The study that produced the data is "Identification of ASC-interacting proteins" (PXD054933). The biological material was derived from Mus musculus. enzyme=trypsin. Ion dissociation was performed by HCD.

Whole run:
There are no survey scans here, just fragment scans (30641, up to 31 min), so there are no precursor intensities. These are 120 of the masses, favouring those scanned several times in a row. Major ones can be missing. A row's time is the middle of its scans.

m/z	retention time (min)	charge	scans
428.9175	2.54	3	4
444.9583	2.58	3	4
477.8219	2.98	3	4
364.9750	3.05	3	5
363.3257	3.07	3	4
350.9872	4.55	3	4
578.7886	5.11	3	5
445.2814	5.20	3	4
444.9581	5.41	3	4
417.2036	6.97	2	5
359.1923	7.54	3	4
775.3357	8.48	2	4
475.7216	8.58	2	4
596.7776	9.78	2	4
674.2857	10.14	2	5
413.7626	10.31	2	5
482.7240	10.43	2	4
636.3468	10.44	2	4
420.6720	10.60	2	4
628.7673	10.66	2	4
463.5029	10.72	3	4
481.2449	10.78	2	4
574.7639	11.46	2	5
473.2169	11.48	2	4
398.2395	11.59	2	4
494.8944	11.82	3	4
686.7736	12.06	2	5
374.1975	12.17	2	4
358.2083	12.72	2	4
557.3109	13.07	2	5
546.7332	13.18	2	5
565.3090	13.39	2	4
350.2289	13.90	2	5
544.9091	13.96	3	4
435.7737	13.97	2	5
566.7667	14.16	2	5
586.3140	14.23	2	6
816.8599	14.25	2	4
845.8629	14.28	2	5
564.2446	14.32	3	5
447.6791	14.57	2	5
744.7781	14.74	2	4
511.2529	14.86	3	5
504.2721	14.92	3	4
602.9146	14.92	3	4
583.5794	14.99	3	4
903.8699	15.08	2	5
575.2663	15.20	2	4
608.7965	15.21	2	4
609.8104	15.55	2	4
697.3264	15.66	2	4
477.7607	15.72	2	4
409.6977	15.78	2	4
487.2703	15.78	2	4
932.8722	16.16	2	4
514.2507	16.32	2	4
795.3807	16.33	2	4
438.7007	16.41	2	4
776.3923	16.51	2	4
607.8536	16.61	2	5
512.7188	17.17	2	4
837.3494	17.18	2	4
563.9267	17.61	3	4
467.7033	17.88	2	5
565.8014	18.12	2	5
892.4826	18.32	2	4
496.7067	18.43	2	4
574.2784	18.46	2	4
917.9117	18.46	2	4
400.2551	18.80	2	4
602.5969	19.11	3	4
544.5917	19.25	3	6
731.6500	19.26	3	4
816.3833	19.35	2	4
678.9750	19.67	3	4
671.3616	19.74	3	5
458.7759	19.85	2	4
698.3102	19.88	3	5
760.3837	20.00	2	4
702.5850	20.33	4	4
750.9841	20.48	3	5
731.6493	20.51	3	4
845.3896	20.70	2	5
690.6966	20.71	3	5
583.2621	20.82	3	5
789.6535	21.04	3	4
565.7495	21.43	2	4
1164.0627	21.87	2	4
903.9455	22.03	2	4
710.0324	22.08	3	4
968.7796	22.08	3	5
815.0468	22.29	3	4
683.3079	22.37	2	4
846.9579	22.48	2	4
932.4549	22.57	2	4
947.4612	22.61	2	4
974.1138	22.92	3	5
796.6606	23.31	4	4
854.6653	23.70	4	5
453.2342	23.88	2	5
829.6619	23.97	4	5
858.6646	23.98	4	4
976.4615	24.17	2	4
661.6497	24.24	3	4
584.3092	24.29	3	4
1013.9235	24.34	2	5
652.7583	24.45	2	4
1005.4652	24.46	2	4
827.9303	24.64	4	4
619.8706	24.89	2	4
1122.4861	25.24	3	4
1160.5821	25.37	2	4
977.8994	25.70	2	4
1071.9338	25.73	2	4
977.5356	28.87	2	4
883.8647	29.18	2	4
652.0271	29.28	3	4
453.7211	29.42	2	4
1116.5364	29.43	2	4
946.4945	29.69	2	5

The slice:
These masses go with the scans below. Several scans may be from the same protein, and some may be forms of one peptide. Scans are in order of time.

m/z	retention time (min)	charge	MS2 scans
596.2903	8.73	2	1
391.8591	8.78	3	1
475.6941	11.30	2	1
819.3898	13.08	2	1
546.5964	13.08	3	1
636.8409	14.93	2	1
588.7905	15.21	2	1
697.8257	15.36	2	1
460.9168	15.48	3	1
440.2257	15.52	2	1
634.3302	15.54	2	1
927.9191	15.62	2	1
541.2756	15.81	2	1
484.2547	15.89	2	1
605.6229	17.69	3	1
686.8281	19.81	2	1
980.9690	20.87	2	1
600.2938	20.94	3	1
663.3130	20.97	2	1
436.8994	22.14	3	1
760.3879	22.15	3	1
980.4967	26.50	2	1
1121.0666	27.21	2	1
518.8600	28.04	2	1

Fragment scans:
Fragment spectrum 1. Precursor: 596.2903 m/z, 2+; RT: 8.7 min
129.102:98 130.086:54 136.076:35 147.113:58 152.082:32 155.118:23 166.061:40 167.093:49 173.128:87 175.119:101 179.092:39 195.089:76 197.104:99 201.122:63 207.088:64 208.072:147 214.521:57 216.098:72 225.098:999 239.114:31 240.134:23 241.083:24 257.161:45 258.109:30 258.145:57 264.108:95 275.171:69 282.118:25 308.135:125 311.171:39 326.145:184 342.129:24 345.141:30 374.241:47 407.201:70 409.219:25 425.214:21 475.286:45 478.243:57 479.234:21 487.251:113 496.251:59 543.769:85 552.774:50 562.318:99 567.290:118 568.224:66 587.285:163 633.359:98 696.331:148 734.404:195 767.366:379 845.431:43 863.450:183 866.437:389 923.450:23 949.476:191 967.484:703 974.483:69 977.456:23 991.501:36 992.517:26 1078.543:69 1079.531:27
Top candidate: SHTVAEASYAR
Est. probability: 99%
Peak identities: {"immonium Y": 136.076, "y_1": 175.119, "a_2": 197.104, "b_2-H2O": 207.088, "b_2": 225.098, "internal HT": 239.114, "b_3-H2O": 308.135, "b_3": 326.145, "b_4-H2O": 407.201, "y_3": 409.219, "b_4": 425.214, "b_5-H2O": 478.243, "b_5": 496.251, "y_10-H2O^2+": 543.769, "y_10^2+": 552.774, "y_5": 567.290, "p-H2O^2+": 587.285, "b_7": 696.331, "y_7": 767.366, "y_8": 866.437, "y_9-H2O": 949.476, "y_9": 967.484}
Another precursor seems to contribute: LSQETASTVQK, 2+, precursor 596.32. Ions: y_1 147.113, b_2 201.122, y_2 275.171, y_3 374.241, y_4 475.286, y_5 562.318, y_6 633.359, y_7 734.404, y_8 863.450, y_9 991.501, y_10 1078.543

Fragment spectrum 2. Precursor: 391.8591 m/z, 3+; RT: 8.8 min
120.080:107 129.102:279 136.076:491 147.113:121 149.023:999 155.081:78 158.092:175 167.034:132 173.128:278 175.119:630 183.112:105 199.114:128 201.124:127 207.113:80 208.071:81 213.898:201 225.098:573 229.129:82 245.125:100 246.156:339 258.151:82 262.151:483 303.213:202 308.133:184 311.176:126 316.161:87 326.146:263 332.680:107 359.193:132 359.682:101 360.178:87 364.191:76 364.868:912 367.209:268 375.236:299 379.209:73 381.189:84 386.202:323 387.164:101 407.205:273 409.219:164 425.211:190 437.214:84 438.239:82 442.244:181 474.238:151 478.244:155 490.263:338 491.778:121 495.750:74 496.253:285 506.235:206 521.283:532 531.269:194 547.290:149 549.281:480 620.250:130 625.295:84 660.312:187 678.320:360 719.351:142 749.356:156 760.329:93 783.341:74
Compared with scan 1, this peptide measures about 18.01 Da lighter. Recurring here: scan 1's b_2, b_3, b_4, b_5, y_1 and y_3. Shifted by that mass: that scan's y_5 to 549.281, y_7 to 749.356.
Top candidate: SHTVAEAS(-18.01)YAR
Est. probability: 90%
Peak identities: {"immonium Y": 136.076, "y_1-NH3": 158.092, "y_1": 175.119, "b_2": 225.098, "y_2-NH3": 229.129, "y_2": 246.156, "b_3-H2O": 308.133, "b_3": 326.146, "b_4-H2O": 407.205, "y_3": 409.219, "b_4": 425.211, "y_4": 478.244, "b_5": 496.253, "y_5-H2O": 531.269, "y_5": 549.281, "b_6": 625.295, "y_6-H2O": 660.312, "y_6": 678.320, "y_7": 749.356}

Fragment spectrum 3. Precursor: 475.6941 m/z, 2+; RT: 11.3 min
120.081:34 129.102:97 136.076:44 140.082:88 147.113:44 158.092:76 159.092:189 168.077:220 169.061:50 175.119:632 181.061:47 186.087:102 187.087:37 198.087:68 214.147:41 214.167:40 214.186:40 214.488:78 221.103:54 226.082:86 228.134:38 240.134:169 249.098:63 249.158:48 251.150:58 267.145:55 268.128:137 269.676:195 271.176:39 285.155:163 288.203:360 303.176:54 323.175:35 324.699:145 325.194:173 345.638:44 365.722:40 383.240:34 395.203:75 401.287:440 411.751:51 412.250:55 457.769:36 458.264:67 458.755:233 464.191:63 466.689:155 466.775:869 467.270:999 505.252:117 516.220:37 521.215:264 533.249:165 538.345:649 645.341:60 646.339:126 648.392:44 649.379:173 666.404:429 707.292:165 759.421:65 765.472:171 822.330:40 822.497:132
Top candidate: QDWGC[+58.0055]QR
Est. probability: 90%
Peak identities: {"y_1-NH3": 158.092, "immonium W": 159.092, "y_1": 175.119, "b_2-H2O": 226.082, "y_2": 303.176, "y_5-NH3^2+": 345.638, "y_3": 464.191, "p-H2O^2+": 466.689, "y_4": 521.215, "y_5": 707.292, "y_6": 822.330}
Another precursor seems to contribute: QGVQHLLR, 2+, precursor 475.78. Ions: b_2 186.087, b_3 285.155, y_2 288.203, y_3 401.287, y_4 538.345, y_5 666.404, y_6 765.472, y_7 822.497

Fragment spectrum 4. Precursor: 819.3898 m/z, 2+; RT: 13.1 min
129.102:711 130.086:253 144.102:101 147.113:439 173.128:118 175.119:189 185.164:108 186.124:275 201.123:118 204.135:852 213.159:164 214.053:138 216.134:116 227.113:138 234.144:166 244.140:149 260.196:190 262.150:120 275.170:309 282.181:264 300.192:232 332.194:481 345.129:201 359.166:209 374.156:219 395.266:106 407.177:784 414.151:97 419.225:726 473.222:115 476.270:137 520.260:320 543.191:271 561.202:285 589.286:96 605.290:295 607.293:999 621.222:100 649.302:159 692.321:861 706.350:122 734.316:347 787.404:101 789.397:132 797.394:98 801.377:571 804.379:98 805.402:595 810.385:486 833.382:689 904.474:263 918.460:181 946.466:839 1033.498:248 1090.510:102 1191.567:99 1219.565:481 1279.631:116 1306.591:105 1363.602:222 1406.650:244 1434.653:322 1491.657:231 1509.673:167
Top candidate: SRDTC[+58.0055]IVISGESGAGK
Est. probability: 90%
Peak identities: {"y_1-H2O": 129.102, "y_1-NH3": 130.086, "y_1": 147.113, "internal IS-CO": 173.128, "internal IV-CO": 185.164, "y_2-H2O": 186.124, "internal IS": 201.123, "y_2": 204.135, "internal IV": 213.159, "b_2-NH3": 227.113, "b_2": 244.140, "y_3": 275.170, "internal VIS-H2O": 282.181, "internal VIS": 300.192, "y_4": 332.194, "b_3": 359.166, "y_5": 419.225, "y_7": 605.290, "b_5": 621.222, "y_8": 692.321, "b_6": 734.316, "y_9-H2O": 787.404, "y_9": 805.402, "p-H2O^2+": 810.385, "b_7": 833.382, "y_10": 904.474, "b_8": 946.466, "b_9": 1033.498, "b_10": 1090.510, "a_11": 1191.567, "b_11": 1219.565, "y_13": 1279.631, "b_12": 1306.591, "b_13": 1363.602, "a_14": 1406.650, "b_14": 1434.653, "b_15": 1491.657}

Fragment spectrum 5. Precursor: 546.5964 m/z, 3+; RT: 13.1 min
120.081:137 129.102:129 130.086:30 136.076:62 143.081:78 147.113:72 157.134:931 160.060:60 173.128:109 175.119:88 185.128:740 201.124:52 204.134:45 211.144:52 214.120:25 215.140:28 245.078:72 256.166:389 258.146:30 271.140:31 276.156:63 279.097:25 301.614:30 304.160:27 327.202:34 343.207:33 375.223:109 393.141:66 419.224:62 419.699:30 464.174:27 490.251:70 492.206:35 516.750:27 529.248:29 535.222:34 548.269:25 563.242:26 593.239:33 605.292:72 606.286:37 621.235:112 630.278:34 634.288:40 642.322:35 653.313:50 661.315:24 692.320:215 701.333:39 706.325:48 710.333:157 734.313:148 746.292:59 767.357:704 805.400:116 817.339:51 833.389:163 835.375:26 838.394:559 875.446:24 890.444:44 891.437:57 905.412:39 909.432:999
Same neutral mass as scan 4, at another charge and at about the same time. Shared peaks include that scan's b_6, b_7, y_1, y_2, y_5, y_7, y_8 and y_9.
Top candidate: SRDTC[+58.0055]IVISGESGAGK
Est. probability: 90%
Peak identities: {"y_1-H2O": 129.102, "y_1-NH3": 130.086, "y_1": 147.113, "y_2": 204.134, "y_3-NH3": 258.146, "y_5": 419.224, "y_6": 548.269, "a_5": 593.239, "y_7": 605.292, "b_5": 621.235, "y_8": 692.320, "a_6": 706.325, "b_6": 734.313, "y_15-NH3^2+": 767.357, "y_9": 805.400, "b_7": 833.389}
Another precursor seems to contribute: ALAAGGYDVEK, 2+, precursor 547.28. Ions: b_2 185.128, b_3 256.166, y_2 276.156, b_4 327.202, y_3 375.223, y_4 490.251, y_5 653.313, y_6 710.333, y_8 838.394, y_9 909.432

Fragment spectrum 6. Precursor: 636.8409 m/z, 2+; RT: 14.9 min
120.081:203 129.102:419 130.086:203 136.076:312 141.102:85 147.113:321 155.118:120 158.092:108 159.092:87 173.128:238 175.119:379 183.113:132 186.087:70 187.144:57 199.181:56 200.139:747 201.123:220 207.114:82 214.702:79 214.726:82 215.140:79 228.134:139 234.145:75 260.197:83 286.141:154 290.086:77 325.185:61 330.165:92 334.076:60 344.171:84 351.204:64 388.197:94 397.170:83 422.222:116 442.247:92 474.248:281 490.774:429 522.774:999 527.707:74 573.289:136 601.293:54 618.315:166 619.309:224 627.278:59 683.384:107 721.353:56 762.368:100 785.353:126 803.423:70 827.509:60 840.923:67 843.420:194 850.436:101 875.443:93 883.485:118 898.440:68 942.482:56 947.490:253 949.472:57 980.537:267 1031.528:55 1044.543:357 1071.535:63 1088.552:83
Top candidate: NIPPSDM(+15.99)IQIK picked at isotope +1
Est. probability: 99%
Peak identities: {"y_1-H2O": 129.102, "y_1-NH3": 130.086, "y_1": 147.113, "a_2": 200.139, "b_2": 228.134, "y_2": 260.197, "b_3": 325.185, "internal PPSD": 397.170, "y_8-CH4SO^2+": 442.247, "y_8^2+": 474.248, "y_9-CH4SO^2+": 490.774, "y_9^2+": 522.774, "y_7": 850.436, "y_8-CH4SO": 883.485, "y_8": 947.490, "y_9-CH4SO": 980.537, "y_9": 1044.543}

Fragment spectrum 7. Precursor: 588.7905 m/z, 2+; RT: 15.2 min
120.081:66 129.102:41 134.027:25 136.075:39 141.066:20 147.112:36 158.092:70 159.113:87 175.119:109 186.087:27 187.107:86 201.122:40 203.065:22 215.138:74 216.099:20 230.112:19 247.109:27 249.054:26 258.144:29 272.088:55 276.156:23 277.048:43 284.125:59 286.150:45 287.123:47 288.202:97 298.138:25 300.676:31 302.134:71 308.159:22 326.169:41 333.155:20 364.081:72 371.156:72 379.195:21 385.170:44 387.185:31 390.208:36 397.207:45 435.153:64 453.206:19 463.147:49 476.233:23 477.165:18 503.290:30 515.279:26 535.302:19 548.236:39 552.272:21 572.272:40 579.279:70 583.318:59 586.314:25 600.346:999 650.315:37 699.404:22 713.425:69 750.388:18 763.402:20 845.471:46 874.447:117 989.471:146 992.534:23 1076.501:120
Top candidate: VSDC[+58.0055]IPLSQR picked at isotope +1
Est. probability: 90%
Peak identities: {"y_1-NH3": 158.092, "a_2": 159.113, "y_1": 175.119, "b_2": 187.107, "internal LS": 201.122, "internal SD": 203.065, "internal SQ": 216.099, "internal DC[+58.0055]-CO": 249.054, "internal DC[+58.0055]": 277.048, "b_3-H2O": 284.125, "y_2-NH3": 286.150, "y_5^2+": 300.676, "b_3": 302.134, "internal SDC[+58.0055]": 364.081, "y_3": 390.208, "a_4": 435.153, "b_4": 463.147, "internal SDC[+58.0055]I": 477.165, "y_4": 503.290, "p-H2O^2+": 579.279, "y_5-NH3": 583.318, "y_5": 600.346, "y_6": 713.425, "y_7": 874.447, "y_8": 989.471, "y_9": 1076.501}

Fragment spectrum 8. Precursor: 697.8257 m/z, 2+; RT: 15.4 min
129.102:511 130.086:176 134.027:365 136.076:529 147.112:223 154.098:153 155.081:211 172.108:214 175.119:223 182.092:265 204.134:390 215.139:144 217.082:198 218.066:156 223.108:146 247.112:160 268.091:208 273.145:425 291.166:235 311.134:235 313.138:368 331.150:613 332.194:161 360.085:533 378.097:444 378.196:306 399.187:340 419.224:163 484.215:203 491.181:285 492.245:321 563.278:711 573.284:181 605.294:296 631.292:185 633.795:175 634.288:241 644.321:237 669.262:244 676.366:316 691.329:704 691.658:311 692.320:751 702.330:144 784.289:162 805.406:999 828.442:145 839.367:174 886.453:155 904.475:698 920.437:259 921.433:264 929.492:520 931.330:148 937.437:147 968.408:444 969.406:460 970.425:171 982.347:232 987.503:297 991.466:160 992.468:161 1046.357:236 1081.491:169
Against scan 4, the neutral mass is about 243.13 Da lighter. Recurring here: scan 4's y_1, y_2, y_4, y_5, y_7, y_8, y_9 and y_10. Shifted by that mass: that scan's b_5 to 378.097 (b_3 here), b_6 to 491.181 (b_4 here).
Top candidate: DTC[+58.0055]IVISGESGAGK
Est. probability: 90%
Peak identities: {"y_1-H2O": 129.102, "y_1-NH3": 130.086, "y_1": 147.112, "y_2": 204.134, "b_2": 217.082, "y_4": 332.194, "b_3-H2O": 360.085, "b_3": 378.097, "y_5": 419.224, "b_4": 491.181, "y_7": 605.294, "y_8": 692.320, "y_9": 805.406, "y_10-H2O": 886.453, "y_10": 904.475}
Another precursor seems to contribute: QAQQERDELADEIANSSGK, 3+, precursor 697.00. Ions: y_3 291.166, y_4 378.196, y_5 492.245, y_6 563.278, y_7 676.366, y_9 920.437, y_10 991.466

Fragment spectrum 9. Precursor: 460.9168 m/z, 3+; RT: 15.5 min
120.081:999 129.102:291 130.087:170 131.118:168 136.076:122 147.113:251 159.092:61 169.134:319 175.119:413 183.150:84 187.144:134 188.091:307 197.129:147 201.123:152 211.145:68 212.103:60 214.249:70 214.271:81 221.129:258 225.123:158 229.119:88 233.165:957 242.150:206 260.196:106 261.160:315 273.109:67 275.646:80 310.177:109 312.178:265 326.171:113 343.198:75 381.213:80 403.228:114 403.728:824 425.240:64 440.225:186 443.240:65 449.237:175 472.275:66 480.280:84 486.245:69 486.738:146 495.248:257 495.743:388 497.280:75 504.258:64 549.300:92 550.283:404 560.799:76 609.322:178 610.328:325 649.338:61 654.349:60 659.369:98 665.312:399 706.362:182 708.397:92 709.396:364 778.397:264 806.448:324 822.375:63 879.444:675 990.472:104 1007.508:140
Top candidate: IFLQTLDTHHR
Est. probability: 99%
Peak identities: {"immonium F": 120.081, "y_1": 175.119, "internal LD-CO": 201.123, "y_3^2+": 225.123, "internal LD": 229.119, "a_2": 233.165, "internal LQ": 242.150, "b_2": 261.160, "y_4^2+": 275.646, "y_2": 312.178, "internal LQT": 343.198, "y_7^2+": 440.225, "y_3": 449.237, "y_8-H2O^2+": 495.248, "y_8-NH3^2+": 495.743, "y_8^2+": 504.258, "y_4": 550.283, "y_9^2+": 560.799, "y_5": 665.312, "y_6": 778.397, "y_7": 879.444, "y_8-NH3": 990.472, "y_8": 1007.508}

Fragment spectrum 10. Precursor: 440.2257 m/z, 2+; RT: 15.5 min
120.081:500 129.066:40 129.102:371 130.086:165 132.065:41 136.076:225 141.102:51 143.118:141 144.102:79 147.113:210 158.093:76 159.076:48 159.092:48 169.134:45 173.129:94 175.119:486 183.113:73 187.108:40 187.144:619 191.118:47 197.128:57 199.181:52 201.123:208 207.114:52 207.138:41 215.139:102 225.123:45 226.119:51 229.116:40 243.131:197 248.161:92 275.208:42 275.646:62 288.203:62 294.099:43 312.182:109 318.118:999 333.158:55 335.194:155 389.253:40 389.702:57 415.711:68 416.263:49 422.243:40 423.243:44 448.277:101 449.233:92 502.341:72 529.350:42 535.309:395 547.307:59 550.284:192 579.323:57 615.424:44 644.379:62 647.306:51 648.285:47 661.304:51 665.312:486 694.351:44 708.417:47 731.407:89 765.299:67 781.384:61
Relative to scan 9, this peptide measures about 501.29 Da lighter. Shared peaks include that scan's y_1, y_2, y_3, y_4, y_4^2+ and y_5.
Top candidate: TLDTHHR
Est. probability: 99%
Peak identities: {"y_1-NH3": 158.093, "y_1": 175.119, "a_2": 187.144, "b_2-H2O": 197.128, "b_2": 215.139, "y_4^2+": 275.646, "y_2": 312.182, "y_5^2+": 333.158, "y_6^2+": 389.702, "y_3": 449.233, "y_4": 550.284, "y_5-H2O": 647.306, "y_5-NH3": 648.285, "y_5": 665.312}

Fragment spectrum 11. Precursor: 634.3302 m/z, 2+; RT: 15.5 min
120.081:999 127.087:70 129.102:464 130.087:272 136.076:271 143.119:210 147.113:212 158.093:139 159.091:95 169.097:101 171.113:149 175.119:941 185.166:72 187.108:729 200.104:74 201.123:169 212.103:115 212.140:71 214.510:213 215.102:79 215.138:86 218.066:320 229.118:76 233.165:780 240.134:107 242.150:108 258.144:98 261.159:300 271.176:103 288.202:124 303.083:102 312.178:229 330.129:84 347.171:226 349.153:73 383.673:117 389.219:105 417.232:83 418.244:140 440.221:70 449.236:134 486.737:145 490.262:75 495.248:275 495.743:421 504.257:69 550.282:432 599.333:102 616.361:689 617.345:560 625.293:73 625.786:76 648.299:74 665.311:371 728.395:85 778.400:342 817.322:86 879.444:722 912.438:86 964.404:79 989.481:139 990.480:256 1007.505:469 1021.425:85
Against scan 9, the neutral mass is about 113.08 Da lighter. The peaks in common include that scan's y_3, y_4, y_5, y_6, y_7, y_7^2+, y_8 and y_8^2+.
Top candidate: FLQTLDTHHR
Est. probability: 99%
Peak identities: {"immonium F": 120.081, "y_1-NH3": 158.093, "y_1": 175.119, "internal LD-CO": 201.123, "internal TL": 215.138, "internal LD": 229.118, "a_2": 233.165, "internal LQ": 242.150, "b_2": 261.159, "y_2": 312.178, "b_3": 389.219, "y_7^2+": 440.221, "y_3": 449.236, "b_4": 490.262, "y_8-H2O^2+": 495.248, "y_8-NH3^2+": 495.743, "y_8^2+": 504.257, "y_4": 550.282, "y_5": 665.311, "y_6": 778.400, "y_7": 879.444, "y_8-H2O": 989.481, "y_8-NH3": 990.480, "y_8": 1007.505}

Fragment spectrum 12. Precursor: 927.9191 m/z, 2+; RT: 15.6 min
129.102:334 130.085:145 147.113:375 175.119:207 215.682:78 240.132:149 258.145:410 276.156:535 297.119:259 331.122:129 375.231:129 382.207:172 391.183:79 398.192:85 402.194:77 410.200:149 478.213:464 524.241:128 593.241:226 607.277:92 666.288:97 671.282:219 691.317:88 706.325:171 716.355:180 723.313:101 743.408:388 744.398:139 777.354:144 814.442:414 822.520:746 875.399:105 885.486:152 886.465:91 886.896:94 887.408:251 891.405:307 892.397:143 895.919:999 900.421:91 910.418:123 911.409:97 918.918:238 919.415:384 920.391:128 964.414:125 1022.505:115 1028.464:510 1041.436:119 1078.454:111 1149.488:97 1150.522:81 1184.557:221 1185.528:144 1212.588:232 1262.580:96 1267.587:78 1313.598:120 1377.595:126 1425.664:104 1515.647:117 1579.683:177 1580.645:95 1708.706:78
Top candidate: (-17.03)-QGAGLNM(+15.99)GVHNALDSDEK
Est. probability: 99%
Peak identities: {"y_1-H2O": 129.102, "y_1-NH3": 130.085, "y_1": 147.113, "y_2-H2O": 258.145, "y_2": 276.156, "b_4": 297.119, "a_5": 382.207, "y_3": 391.183, "b_5": 410.200, "y_4": 478.213, "b_6": 524.241, "y_5": 593.241, "y_12^2+": 666.288, "b_7": 671.282, "y_13-CH4SO^2+": 691.317, "y_6": 706.325, "y_13^2+": 723.313, "y_7": 777.354, "y_8": 891.405, "p-CH4SO^2+": 895.919, "p-H2O^2+": 918.918, "p-NH3^2+": 919.415, "b_10": 964.414, "y_9": 1028.464, "b_11": 1078.454, "b_12": 1149.488, "y_11": 1184.557, "b_13": 1262.580, "y_12-CH4SO": 1267.587, "y_12-H2O": 1313.598, "b_14": 1377.595, "b_16": 1579.683, "b_17": 1708.706}

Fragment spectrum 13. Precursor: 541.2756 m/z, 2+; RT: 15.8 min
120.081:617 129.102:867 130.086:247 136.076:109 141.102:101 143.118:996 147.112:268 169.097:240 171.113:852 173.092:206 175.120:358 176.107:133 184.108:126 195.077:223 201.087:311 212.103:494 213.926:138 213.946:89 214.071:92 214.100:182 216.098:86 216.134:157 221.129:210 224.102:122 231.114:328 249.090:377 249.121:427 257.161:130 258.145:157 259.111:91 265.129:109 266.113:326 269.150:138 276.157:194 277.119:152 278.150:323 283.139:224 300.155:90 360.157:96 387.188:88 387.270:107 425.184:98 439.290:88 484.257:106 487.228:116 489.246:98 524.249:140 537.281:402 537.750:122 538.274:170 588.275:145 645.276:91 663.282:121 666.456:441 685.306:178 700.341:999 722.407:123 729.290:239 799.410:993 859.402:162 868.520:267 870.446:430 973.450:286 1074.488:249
Top candidate: NPAVYNFTR
Est. probability: 99%
Peak identities: {"immonium F": 120.081, "immonium Y": 136.076, "y_1": 175.120, "a_2": 184.108, "b_2-NH3": 195.077, "b_2": 212.103, "b_3-H2O": 265.129, "b_3-NH3": 266.113, "b_3": 283.139, "internal YNF": 425.184, "y_8^2+": 484.257, "internal VYNF": 524.249, "y_4": 537.281, "y_5": 700.341, "y_6": 799.410, "y_7": 870.446}

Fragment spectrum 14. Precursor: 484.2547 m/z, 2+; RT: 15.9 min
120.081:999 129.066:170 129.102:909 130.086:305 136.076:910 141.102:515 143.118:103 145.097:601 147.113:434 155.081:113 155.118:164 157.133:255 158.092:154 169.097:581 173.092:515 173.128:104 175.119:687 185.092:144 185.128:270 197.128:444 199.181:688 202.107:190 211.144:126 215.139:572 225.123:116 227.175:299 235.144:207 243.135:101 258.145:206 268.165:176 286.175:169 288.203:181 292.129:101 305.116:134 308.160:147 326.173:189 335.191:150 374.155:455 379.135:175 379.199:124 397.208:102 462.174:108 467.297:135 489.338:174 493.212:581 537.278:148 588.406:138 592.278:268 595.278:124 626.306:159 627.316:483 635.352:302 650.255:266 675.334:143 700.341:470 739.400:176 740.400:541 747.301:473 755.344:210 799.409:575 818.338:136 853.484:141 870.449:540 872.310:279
Relative to scan 13, the neutral mass is about 114.04 Da lighter. The peaks in common include that scan's y_1, y_4, y_5, y_6 and y_7. Moved by the same mass: scan 13's b_3 to 169.097 (b_2 here).
Top candidate: PAVYNFTR
Est. probability: 99%
Peak identities: {"immonium F": 120.081, "immonium Y": 136.076, "a_2": 141.102, "y_1-NH3": 158.092, "b_2": 169.097, "y_1": 175.119, "b_3": 268.165, "y_4": 537.278, "y_5": 700.341, "y_6": 799.409, "y_7": 870.449}

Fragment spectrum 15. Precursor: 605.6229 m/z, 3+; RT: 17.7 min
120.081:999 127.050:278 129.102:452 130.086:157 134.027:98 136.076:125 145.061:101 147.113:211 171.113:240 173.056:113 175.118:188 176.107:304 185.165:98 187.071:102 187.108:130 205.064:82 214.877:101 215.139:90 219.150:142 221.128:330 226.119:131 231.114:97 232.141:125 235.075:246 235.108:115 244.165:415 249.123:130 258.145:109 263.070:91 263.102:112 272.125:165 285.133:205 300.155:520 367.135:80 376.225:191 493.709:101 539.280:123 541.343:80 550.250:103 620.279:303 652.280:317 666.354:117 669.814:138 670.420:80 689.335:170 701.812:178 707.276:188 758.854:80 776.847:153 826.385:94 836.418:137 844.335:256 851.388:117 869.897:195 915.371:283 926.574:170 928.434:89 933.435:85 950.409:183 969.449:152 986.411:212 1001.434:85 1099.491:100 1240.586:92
Top candidate: IGELVGM[+15.9949]LAAHC[+58.0055]QGEGR
Est. probability: 90%
Peak identities: {"b_2": 171.113, "y_1": 175.118, "y_2": 232.141, "b_3": 300.155, "y_9^2+": 493.709, "y_10^2+": 550.250, "y_12-CH4SO^2+": 620.279, "y_12^2+": 652.280, "y_13-CH4SO^2+": 669.814, "y_13^2+": 701.812, "y_6": 707.276, "y_7": 844.335, "y_16^2+": 851.388, "y_8": 915.371, "y_9": 986.411, "y_10": 1099.491}

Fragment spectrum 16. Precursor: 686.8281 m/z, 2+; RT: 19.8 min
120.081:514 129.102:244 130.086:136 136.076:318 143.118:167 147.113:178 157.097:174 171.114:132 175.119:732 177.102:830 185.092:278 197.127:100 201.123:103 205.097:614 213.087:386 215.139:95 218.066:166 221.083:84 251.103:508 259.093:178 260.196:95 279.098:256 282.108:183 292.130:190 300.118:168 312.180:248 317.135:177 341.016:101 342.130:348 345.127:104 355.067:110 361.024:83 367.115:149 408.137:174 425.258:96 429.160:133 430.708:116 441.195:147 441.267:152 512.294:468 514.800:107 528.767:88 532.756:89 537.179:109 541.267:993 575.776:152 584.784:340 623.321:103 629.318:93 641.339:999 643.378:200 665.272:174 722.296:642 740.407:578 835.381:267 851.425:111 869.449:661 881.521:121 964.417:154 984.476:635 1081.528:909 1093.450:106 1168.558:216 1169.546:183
Top candidate: GFSPDEVESIHR
Est. probability: 99%
Peak identities: {"immonium F": 120.081, "internal SP-CO": 157.097, "y_1": 175.119, "a_2": 177.102, "internal SP": 185.092, "internal SI": 201.123, "b_2": 205.097, "internal PD": 213.087, "internal SPD-H2O": 282.108, "b_3": 292.130, "internal SPD": 300.118, "y_2": 312.180, "internal PDE": 342.130, "y_3": 425.258, "internal SPDE": 429.160, "internal PDEV": 441.195, "y_4": 512.294, "y_9-NH3^2+": 532.756, "y_9^2+": 541.267, "y_10-H2O^2+": 575.776, "y_10^2+": 584.784, "y_5-H2O": 623.321, "y_5": 641.339, "y_6": 740.407, "y_7": 869.449, "y_8": 984.476, "y_9": 1081.528, "y_10": 1168.558}

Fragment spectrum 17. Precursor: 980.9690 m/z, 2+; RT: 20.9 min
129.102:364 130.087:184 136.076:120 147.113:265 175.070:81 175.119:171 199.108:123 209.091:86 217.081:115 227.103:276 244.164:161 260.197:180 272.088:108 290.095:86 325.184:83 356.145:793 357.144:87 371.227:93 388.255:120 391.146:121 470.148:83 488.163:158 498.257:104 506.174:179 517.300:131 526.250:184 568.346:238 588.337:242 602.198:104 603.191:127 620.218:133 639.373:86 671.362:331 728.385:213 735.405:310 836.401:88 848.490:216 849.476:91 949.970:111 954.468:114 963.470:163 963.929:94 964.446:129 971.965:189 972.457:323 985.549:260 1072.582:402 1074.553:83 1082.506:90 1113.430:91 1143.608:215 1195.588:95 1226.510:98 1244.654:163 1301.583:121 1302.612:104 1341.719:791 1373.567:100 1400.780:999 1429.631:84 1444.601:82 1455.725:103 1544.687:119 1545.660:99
Top candidate: SSDTDNPTASHLFAEQLK
Est. probability: 99%
Peak identities: {"y_1-H2O": 129.102, "y_1-NH3": 130.087, "y_1": 147.113, "b_2": 175.070, "internal PT": 199.108, "internal DT": 217.081, "y_2": 260.197, "b_3-H2O": 272.088, "b_3": 290.095, "y_3-NH3": 371.227, "y_3": 388.255, "b_4": 391.146, "b_5-H2O": 488.163, "b_5": 506.174, "y_4": 517.300, "y_5": 588.337, "b_6-H2O": 602.198, "b_6-NH3": 603.191, "b_6": 620.218, "y_12^2+": 671.362, "y_13^2+": 728.385, "y_6": 735.405, "y_7": 848.490, "p-H2O^2+": 971.965, "p-NH3^2+": 972.457, "y_8": 985.549, "y_9": 1072.582, "b_11": 1113.430, "y_10": 1143.608, "b_12": 1226.510, "y_11": 1244.654, "y_12": 1341.719}

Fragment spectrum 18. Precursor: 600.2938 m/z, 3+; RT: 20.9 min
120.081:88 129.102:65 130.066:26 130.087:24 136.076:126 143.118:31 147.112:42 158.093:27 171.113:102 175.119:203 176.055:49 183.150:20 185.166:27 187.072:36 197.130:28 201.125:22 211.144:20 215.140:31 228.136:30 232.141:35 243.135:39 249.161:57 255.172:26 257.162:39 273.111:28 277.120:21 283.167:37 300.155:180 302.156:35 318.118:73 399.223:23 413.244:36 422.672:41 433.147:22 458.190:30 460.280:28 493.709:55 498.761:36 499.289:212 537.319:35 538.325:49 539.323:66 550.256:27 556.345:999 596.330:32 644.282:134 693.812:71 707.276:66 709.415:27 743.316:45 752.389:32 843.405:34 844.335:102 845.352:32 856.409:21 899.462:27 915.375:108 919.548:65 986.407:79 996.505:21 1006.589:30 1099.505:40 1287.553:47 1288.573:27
Against scan 15, the neutral mass is about 15.99 Da lighter. The peaks in common include scan 15's y_2, y_6, y_7, y_8, y_9, y_9^2+, y_10 and y_10^2+. Moved by the same mass, divided by the ion's charge: scan 15's y_12^2+ to 644.282, y_13^2+ to 693.812.
Top candidate: IGELVGMLAAHC[+58.0055]QGEGR
Est. probability: 90%
Peak identities: {"a_2": 143.118, "y_1-NH3": 158.093, "b_2": 171.113, "y_1": 175.119, "y_2": 232.141, "b_3": 300.155, "internal GELV": 399.223, "b_4": 413.244, "y_7^2+": 422.672, "y_8^2+": 458.190, "y_9^2+": 493.709, "y_10^2+": 550.256, "y_12^2+": 644.282, "y_13^2+": 693.812, "y_6": 707.276, "y_7": 844.335, "y_8": 915.375, "y_9": 986.407, "y_10": 1099.505, "y_12": 1287.553}

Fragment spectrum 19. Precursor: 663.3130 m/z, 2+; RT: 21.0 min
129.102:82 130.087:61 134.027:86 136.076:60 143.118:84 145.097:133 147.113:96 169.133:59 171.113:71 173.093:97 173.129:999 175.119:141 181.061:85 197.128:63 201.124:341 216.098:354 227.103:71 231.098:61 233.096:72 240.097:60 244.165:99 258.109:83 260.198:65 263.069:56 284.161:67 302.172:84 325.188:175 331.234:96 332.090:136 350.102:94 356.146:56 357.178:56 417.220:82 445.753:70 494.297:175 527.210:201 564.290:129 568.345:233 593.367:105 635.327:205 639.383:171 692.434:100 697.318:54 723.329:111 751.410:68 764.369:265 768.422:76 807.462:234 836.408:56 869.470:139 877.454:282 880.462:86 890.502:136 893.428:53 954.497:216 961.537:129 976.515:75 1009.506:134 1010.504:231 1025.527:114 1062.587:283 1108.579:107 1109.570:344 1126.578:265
Top candidate: STC[+58.0055]VLEAFGNAR
Est. probability: 90%
Peak identities: {"y_1": 175.119, "b_3-H2O": 332.090, "b_3": 350.102, "y_4": 417.220, "y_5": 564.290, "y_6": 635.327, "y_7": 764.369, "y_8": 877.454, "y_9": 976.515}
Another precursor seems to contribute: TVTAM(+15.99)DVVYALK, 2+, precursor 663.85. Ions: y_1 147.113, b_2 201.124, y_2 260.198, b_3 302.172, y_3 331.234, y_4 494.297, y_5 593.367, y_6 692.434, y_7 807.462, y_8 954.497, y_9 1025.527, y_10 1126.578

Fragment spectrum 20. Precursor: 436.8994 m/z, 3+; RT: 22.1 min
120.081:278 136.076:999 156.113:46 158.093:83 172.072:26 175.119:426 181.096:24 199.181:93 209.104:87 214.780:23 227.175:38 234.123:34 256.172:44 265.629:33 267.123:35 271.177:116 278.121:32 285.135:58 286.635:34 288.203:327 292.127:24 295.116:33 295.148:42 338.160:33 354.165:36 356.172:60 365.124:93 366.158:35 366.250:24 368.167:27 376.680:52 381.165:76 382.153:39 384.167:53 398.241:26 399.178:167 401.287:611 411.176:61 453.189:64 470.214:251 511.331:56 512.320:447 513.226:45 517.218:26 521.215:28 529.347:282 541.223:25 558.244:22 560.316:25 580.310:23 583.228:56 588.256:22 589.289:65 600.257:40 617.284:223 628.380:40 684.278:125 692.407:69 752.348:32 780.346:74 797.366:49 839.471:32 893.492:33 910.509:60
Top candidate: NFHAFYQLLR
Est. probability: 99%
Peak identities: {"immonium F": 120.081, "immonium Y": 136.076, "y_1-NH3": 158.093, "y_1": 175.119, "internal LL-CO": 199.181, "internal HA": 209.104, "internal LL": 227.175, "a_2": 234.123, "y_2-NH3": 271.177, "internal FH": 285.135, "y_2": 288.203, "internal YQ": 292.127, "internal FHA": 356.172, "b_3-H2O": 381.165, "b_3-NH3": 382.153, "b_3": 399.178, "y_3": 401.287, "b_4-NH3": 453.189, "b_4": 470.214, "y_4-H2O": 511.331, "y_4-NH3": 512.320, "y_4": 529.347, "a_5": 589.289, "b_5-NH3": 600.257, "b_5": 617.284, "y_5": 692.407, "a_6": 752.348, "b_6": 780.346, "y_6": 839.471, "y_7-NH3": 893.492, "y_7": 910.509}

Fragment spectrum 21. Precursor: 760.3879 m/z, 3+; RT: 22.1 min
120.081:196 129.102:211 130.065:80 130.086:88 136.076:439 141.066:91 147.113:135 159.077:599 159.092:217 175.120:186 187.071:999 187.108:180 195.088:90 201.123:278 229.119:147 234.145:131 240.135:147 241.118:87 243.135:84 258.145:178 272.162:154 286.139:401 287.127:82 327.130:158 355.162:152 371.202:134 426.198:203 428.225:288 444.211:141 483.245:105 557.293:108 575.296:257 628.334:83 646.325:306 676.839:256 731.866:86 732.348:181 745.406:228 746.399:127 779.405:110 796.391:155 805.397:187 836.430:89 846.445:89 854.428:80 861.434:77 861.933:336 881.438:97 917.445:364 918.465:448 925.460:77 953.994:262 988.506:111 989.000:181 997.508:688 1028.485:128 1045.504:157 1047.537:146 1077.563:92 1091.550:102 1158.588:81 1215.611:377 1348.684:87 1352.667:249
Top candidate: DAVSALLEQHGLQGDVAFGHSK
Est. probability: 99%
Peak identities: {"immonium F": 120.081, "y_1-H2O": 129.102, "y_1-NH3": 130.086, "y_1": 147.113, "a_2": 159.077, "b_2": 187.071, "internal VS": 187.108, "internal HG": 195.088, "y_2": 234.145, "internal LE": 243.135, "a_3": 258.145, "internal SAL": 272.162, "b_3": 286.139, "b_4-H2O": 355.162, "y_3": 371.202, "b_5-H2O": 426.198, "y_4": 428.225, "b_5": 444.211, "b_6": 557.293, "y_5": 575.296, "y_6": 646.325, "y_13^2+": 676.839, "y_14-H2O^2+": 731.866, "y_14-NH3^2+": 732.348, "y_7": 745.406, "y_15-H2O^2+": 796.391, "y_15^2+": 805.397, "y_16^2+": 861.933, "y_9": 917.445, "y_17^2+": 918.465, "y_18^2+": 953.994, "y_19-H2O^2+": 988.506, "y_19-NH3^2+": 989.000, "y_19^2+": 997.508, "y_10-NH3": 1028.485, "y_10": 1045.504, "y_11": 1158.588, "y_12": 1215.611, "y_13": 1352.667}

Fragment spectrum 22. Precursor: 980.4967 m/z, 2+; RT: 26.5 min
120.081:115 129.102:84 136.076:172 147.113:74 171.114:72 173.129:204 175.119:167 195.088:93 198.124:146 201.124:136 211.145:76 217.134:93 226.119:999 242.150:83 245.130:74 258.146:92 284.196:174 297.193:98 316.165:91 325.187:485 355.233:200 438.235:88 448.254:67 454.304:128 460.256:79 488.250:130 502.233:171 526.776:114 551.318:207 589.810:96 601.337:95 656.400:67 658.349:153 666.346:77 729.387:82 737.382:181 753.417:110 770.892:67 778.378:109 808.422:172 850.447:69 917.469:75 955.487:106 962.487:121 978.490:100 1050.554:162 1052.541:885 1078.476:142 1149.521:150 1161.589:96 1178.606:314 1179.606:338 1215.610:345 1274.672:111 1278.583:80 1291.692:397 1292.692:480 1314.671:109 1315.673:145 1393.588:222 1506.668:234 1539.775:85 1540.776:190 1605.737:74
Top candidate: GILAVLDEAC[+58.0055]STAGPITDR
Est. probability: 90%
Peak identities: {"b_2": 171.114, "y_1": 175.119, "b_3": 284.196, "b_4": 355.233, "b_5": 454.304, "y_5": 601.337, "y_6": 658.349, "y_7": 729.387, "y_9": 917.469, "y_10": 1078.476, "y_11": 1149.521, "y_13": 1393.588, "y_14": 1506.668, "y_15": 1605.737}

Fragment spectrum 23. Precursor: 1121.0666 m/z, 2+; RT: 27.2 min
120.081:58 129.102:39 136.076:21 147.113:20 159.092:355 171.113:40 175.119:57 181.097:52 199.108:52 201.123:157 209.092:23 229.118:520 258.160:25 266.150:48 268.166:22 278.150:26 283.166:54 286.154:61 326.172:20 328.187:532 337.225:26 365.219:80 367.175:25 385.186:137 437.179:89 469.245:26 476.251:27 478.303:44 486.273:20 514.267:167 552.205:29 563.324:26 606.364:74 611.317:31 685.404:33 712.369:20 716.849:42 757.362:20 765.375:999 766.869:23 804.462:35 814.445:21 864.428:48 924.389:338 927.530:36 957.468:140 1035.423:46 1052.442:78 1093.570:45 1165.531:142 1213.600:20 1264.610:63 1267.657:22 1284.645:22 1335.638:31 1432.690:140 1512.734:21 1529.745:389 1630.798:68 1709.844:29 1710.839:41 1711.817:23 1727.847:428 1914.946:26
Top candidate: DLVWPTPPAVLQPFQDTC[+58.0055]R
Est. probability: 90%
Peak identities: {"immonium F": 120.081, "immonium W": 159.092, "internal AV": 171.113, "y_1": 175.119, "internal PT-H2O": 181.097, "internal PT": 199.108, "a_2": 201.123, "b_2": 229.118, "internal VW-CO": 258.160, "internal PPA": 266.150, "internal PAV": 268.166, "internal VW": 286.154, "b_3": 328.187, "internal PPAV": 365.219, "internal WPT-H2O": 367.175, "internal WPT": 385.186, "y_3": 437.179, "internal PPAVL": 478.303, "a_4": 486.273, "b_4": 514.267, "y_4": 552.205, "internal PPAVLQ": 606.364, "b_5": 611.317, "b_6": 712.369, "y_12^2+": 716.849, "y_13^2+": 765.375, "y_15^2+": 864.428, "y_7": 924.389, "y_16^2+": 957.468, "y_8-NH3": 1035.423, "y_8": 1052.442, "y_9": 1165.531, "y_10": 1264.610, "y_11": 1335.638, "y_12": 1432.690, "y_13": 1529.745, "y_14": 1630.798, "y_15-H2O": 1709.844, "y_15-H2O isotope": 1710.839, "y_15": 1727.847}

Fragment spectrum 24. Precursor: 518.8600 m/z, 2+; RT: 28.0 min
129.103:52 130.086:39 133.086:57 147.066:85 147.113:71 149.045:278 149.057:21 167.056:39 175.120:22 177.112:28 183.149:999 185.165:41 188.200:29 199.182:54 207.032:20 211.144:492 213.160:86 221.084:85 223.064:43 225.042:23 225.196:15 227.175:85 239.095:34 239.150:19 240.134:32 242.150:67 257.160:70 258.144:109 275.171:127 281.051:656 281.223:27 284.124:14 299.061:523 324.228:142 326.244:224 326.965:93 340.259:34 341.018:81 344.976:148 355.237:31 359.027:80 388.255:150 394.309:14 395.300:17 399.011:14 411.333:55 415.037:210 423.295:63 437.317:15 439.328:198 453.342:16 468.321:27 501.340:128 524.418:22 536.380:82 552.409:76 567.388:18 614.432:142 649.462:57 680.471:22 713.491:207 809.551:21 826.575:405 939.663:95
Top candidate: PIIVLLLQK
Est. probability: 99%
Peak identities: {"y_1-H2O": 129.103, "y_1-NH3": 130.086, "y_1": 147.113, "a_2": 183.149, "internal IV-CO": 185.165, "internal II-CO": 199.182, "b_2": 211.144, "internal IV": 213.160, "internal II": 227.175, "internal LQ": 242.150, "y_2-H2O": 257.160, "y_2-NH3": 258.144, "y_2": 275.171, "b_3": 324.228, "internal IIV": 326.244, "internal LLL": 340.259, "internal LLQ": 355.237, "y_3": 388.255, "a_4": 395.300, "b_4": 423.295, "internal IIVL": 439.328, "internal LLLQ": 468.321, "y_4": 501.340, "b_5": 536.380, "b_6": 649.462, "y_6": 713.491, "y_7-NH3": 809.551, "y_7": 826.575, "y_8": 939.663}

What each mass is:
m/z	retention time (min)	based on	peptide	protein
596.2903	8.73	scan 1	SHTVAEASYAR	Myo1g
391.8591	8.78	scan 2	SHTVAEAS(-18.01)YAR	Myo1g
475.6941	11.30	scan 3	QDWGC[+58.0055]QR	Myo1g
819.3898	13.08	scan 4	SRDTC[+58.0055]IVISGESGAGK	Myo1g
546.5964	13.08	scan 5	SRDTC[+58.0055]IVISGESGAGK	Myo1g
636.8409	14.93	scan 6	NIPPSDM(+15.99)IQIK picked at isotope +1	Myo1g
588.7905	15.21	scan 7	VSDC[+58.0055]IPLSQR picked at isotope +1	Myo1g
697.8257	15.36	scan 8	DTC[+58.0055]IVISGESGAGK	Myo1g
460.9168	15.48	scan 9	IFLQTLDTHHR	Myo1g
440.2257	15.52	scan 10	TLDTHHR	Myo1g
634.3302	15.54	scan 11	FLQTLDTHHR	Myo1g
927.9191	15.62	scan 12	(-17.03)-QGAGLNM(+15.99)GVHNALDSDEK	Myo1g
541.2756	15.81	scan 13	NPAVYNFTR	Myo1g
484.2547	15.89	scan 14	PAVYNFTR	Myo1g
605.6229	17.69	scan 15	IGELVGM[+15.9949]LAAHC[+58.0055]QGEGR	Myo1g
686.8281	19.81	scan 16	GFSPDEVESIHR	Myo1g
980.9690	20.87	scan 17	SSDTDNPTASHLFAEQLK	Myo1g
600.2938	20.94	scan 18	IGELVGMLAAHC[+58.0055]QGEGR	Myo1g
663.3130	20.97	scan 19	STC[+58.0055]VLEAFGNAR	Myo1g
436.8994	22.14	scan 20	NFHAFYQLLR	Myo1g
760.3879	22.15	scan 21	DAVSALLEQHGLQGDVAFGHSK	Myo1g
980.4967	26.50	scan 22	GILAVLDEAC[+58.0055]STAGPITDR	Myo1g
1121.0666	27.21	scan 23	DLVWPTPPAVLQPFQDTC[+58.0055]R	Myo1g
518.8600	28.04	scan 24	PIIVLLLQK	Myo1g

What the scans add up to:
- Scans 1, 2, 3, 4, 5, 6, 7, 8, 9, 10, 11, 12, 13, 14, 15, 16, 17, 18, 19, 20, 21, 22, 23 and 24: 21 peptides of Unconventional myosin-Ig (Myo1g, Q5SUA5). These scans cover residues 99-114, 147-158, 206-215, 230-256, 269-280, 348-358, 469-498, 675-696, 717-725, 777-795, 809-819, 833-839, 847-864, 960-976 and 982-991 of its 1024 residues.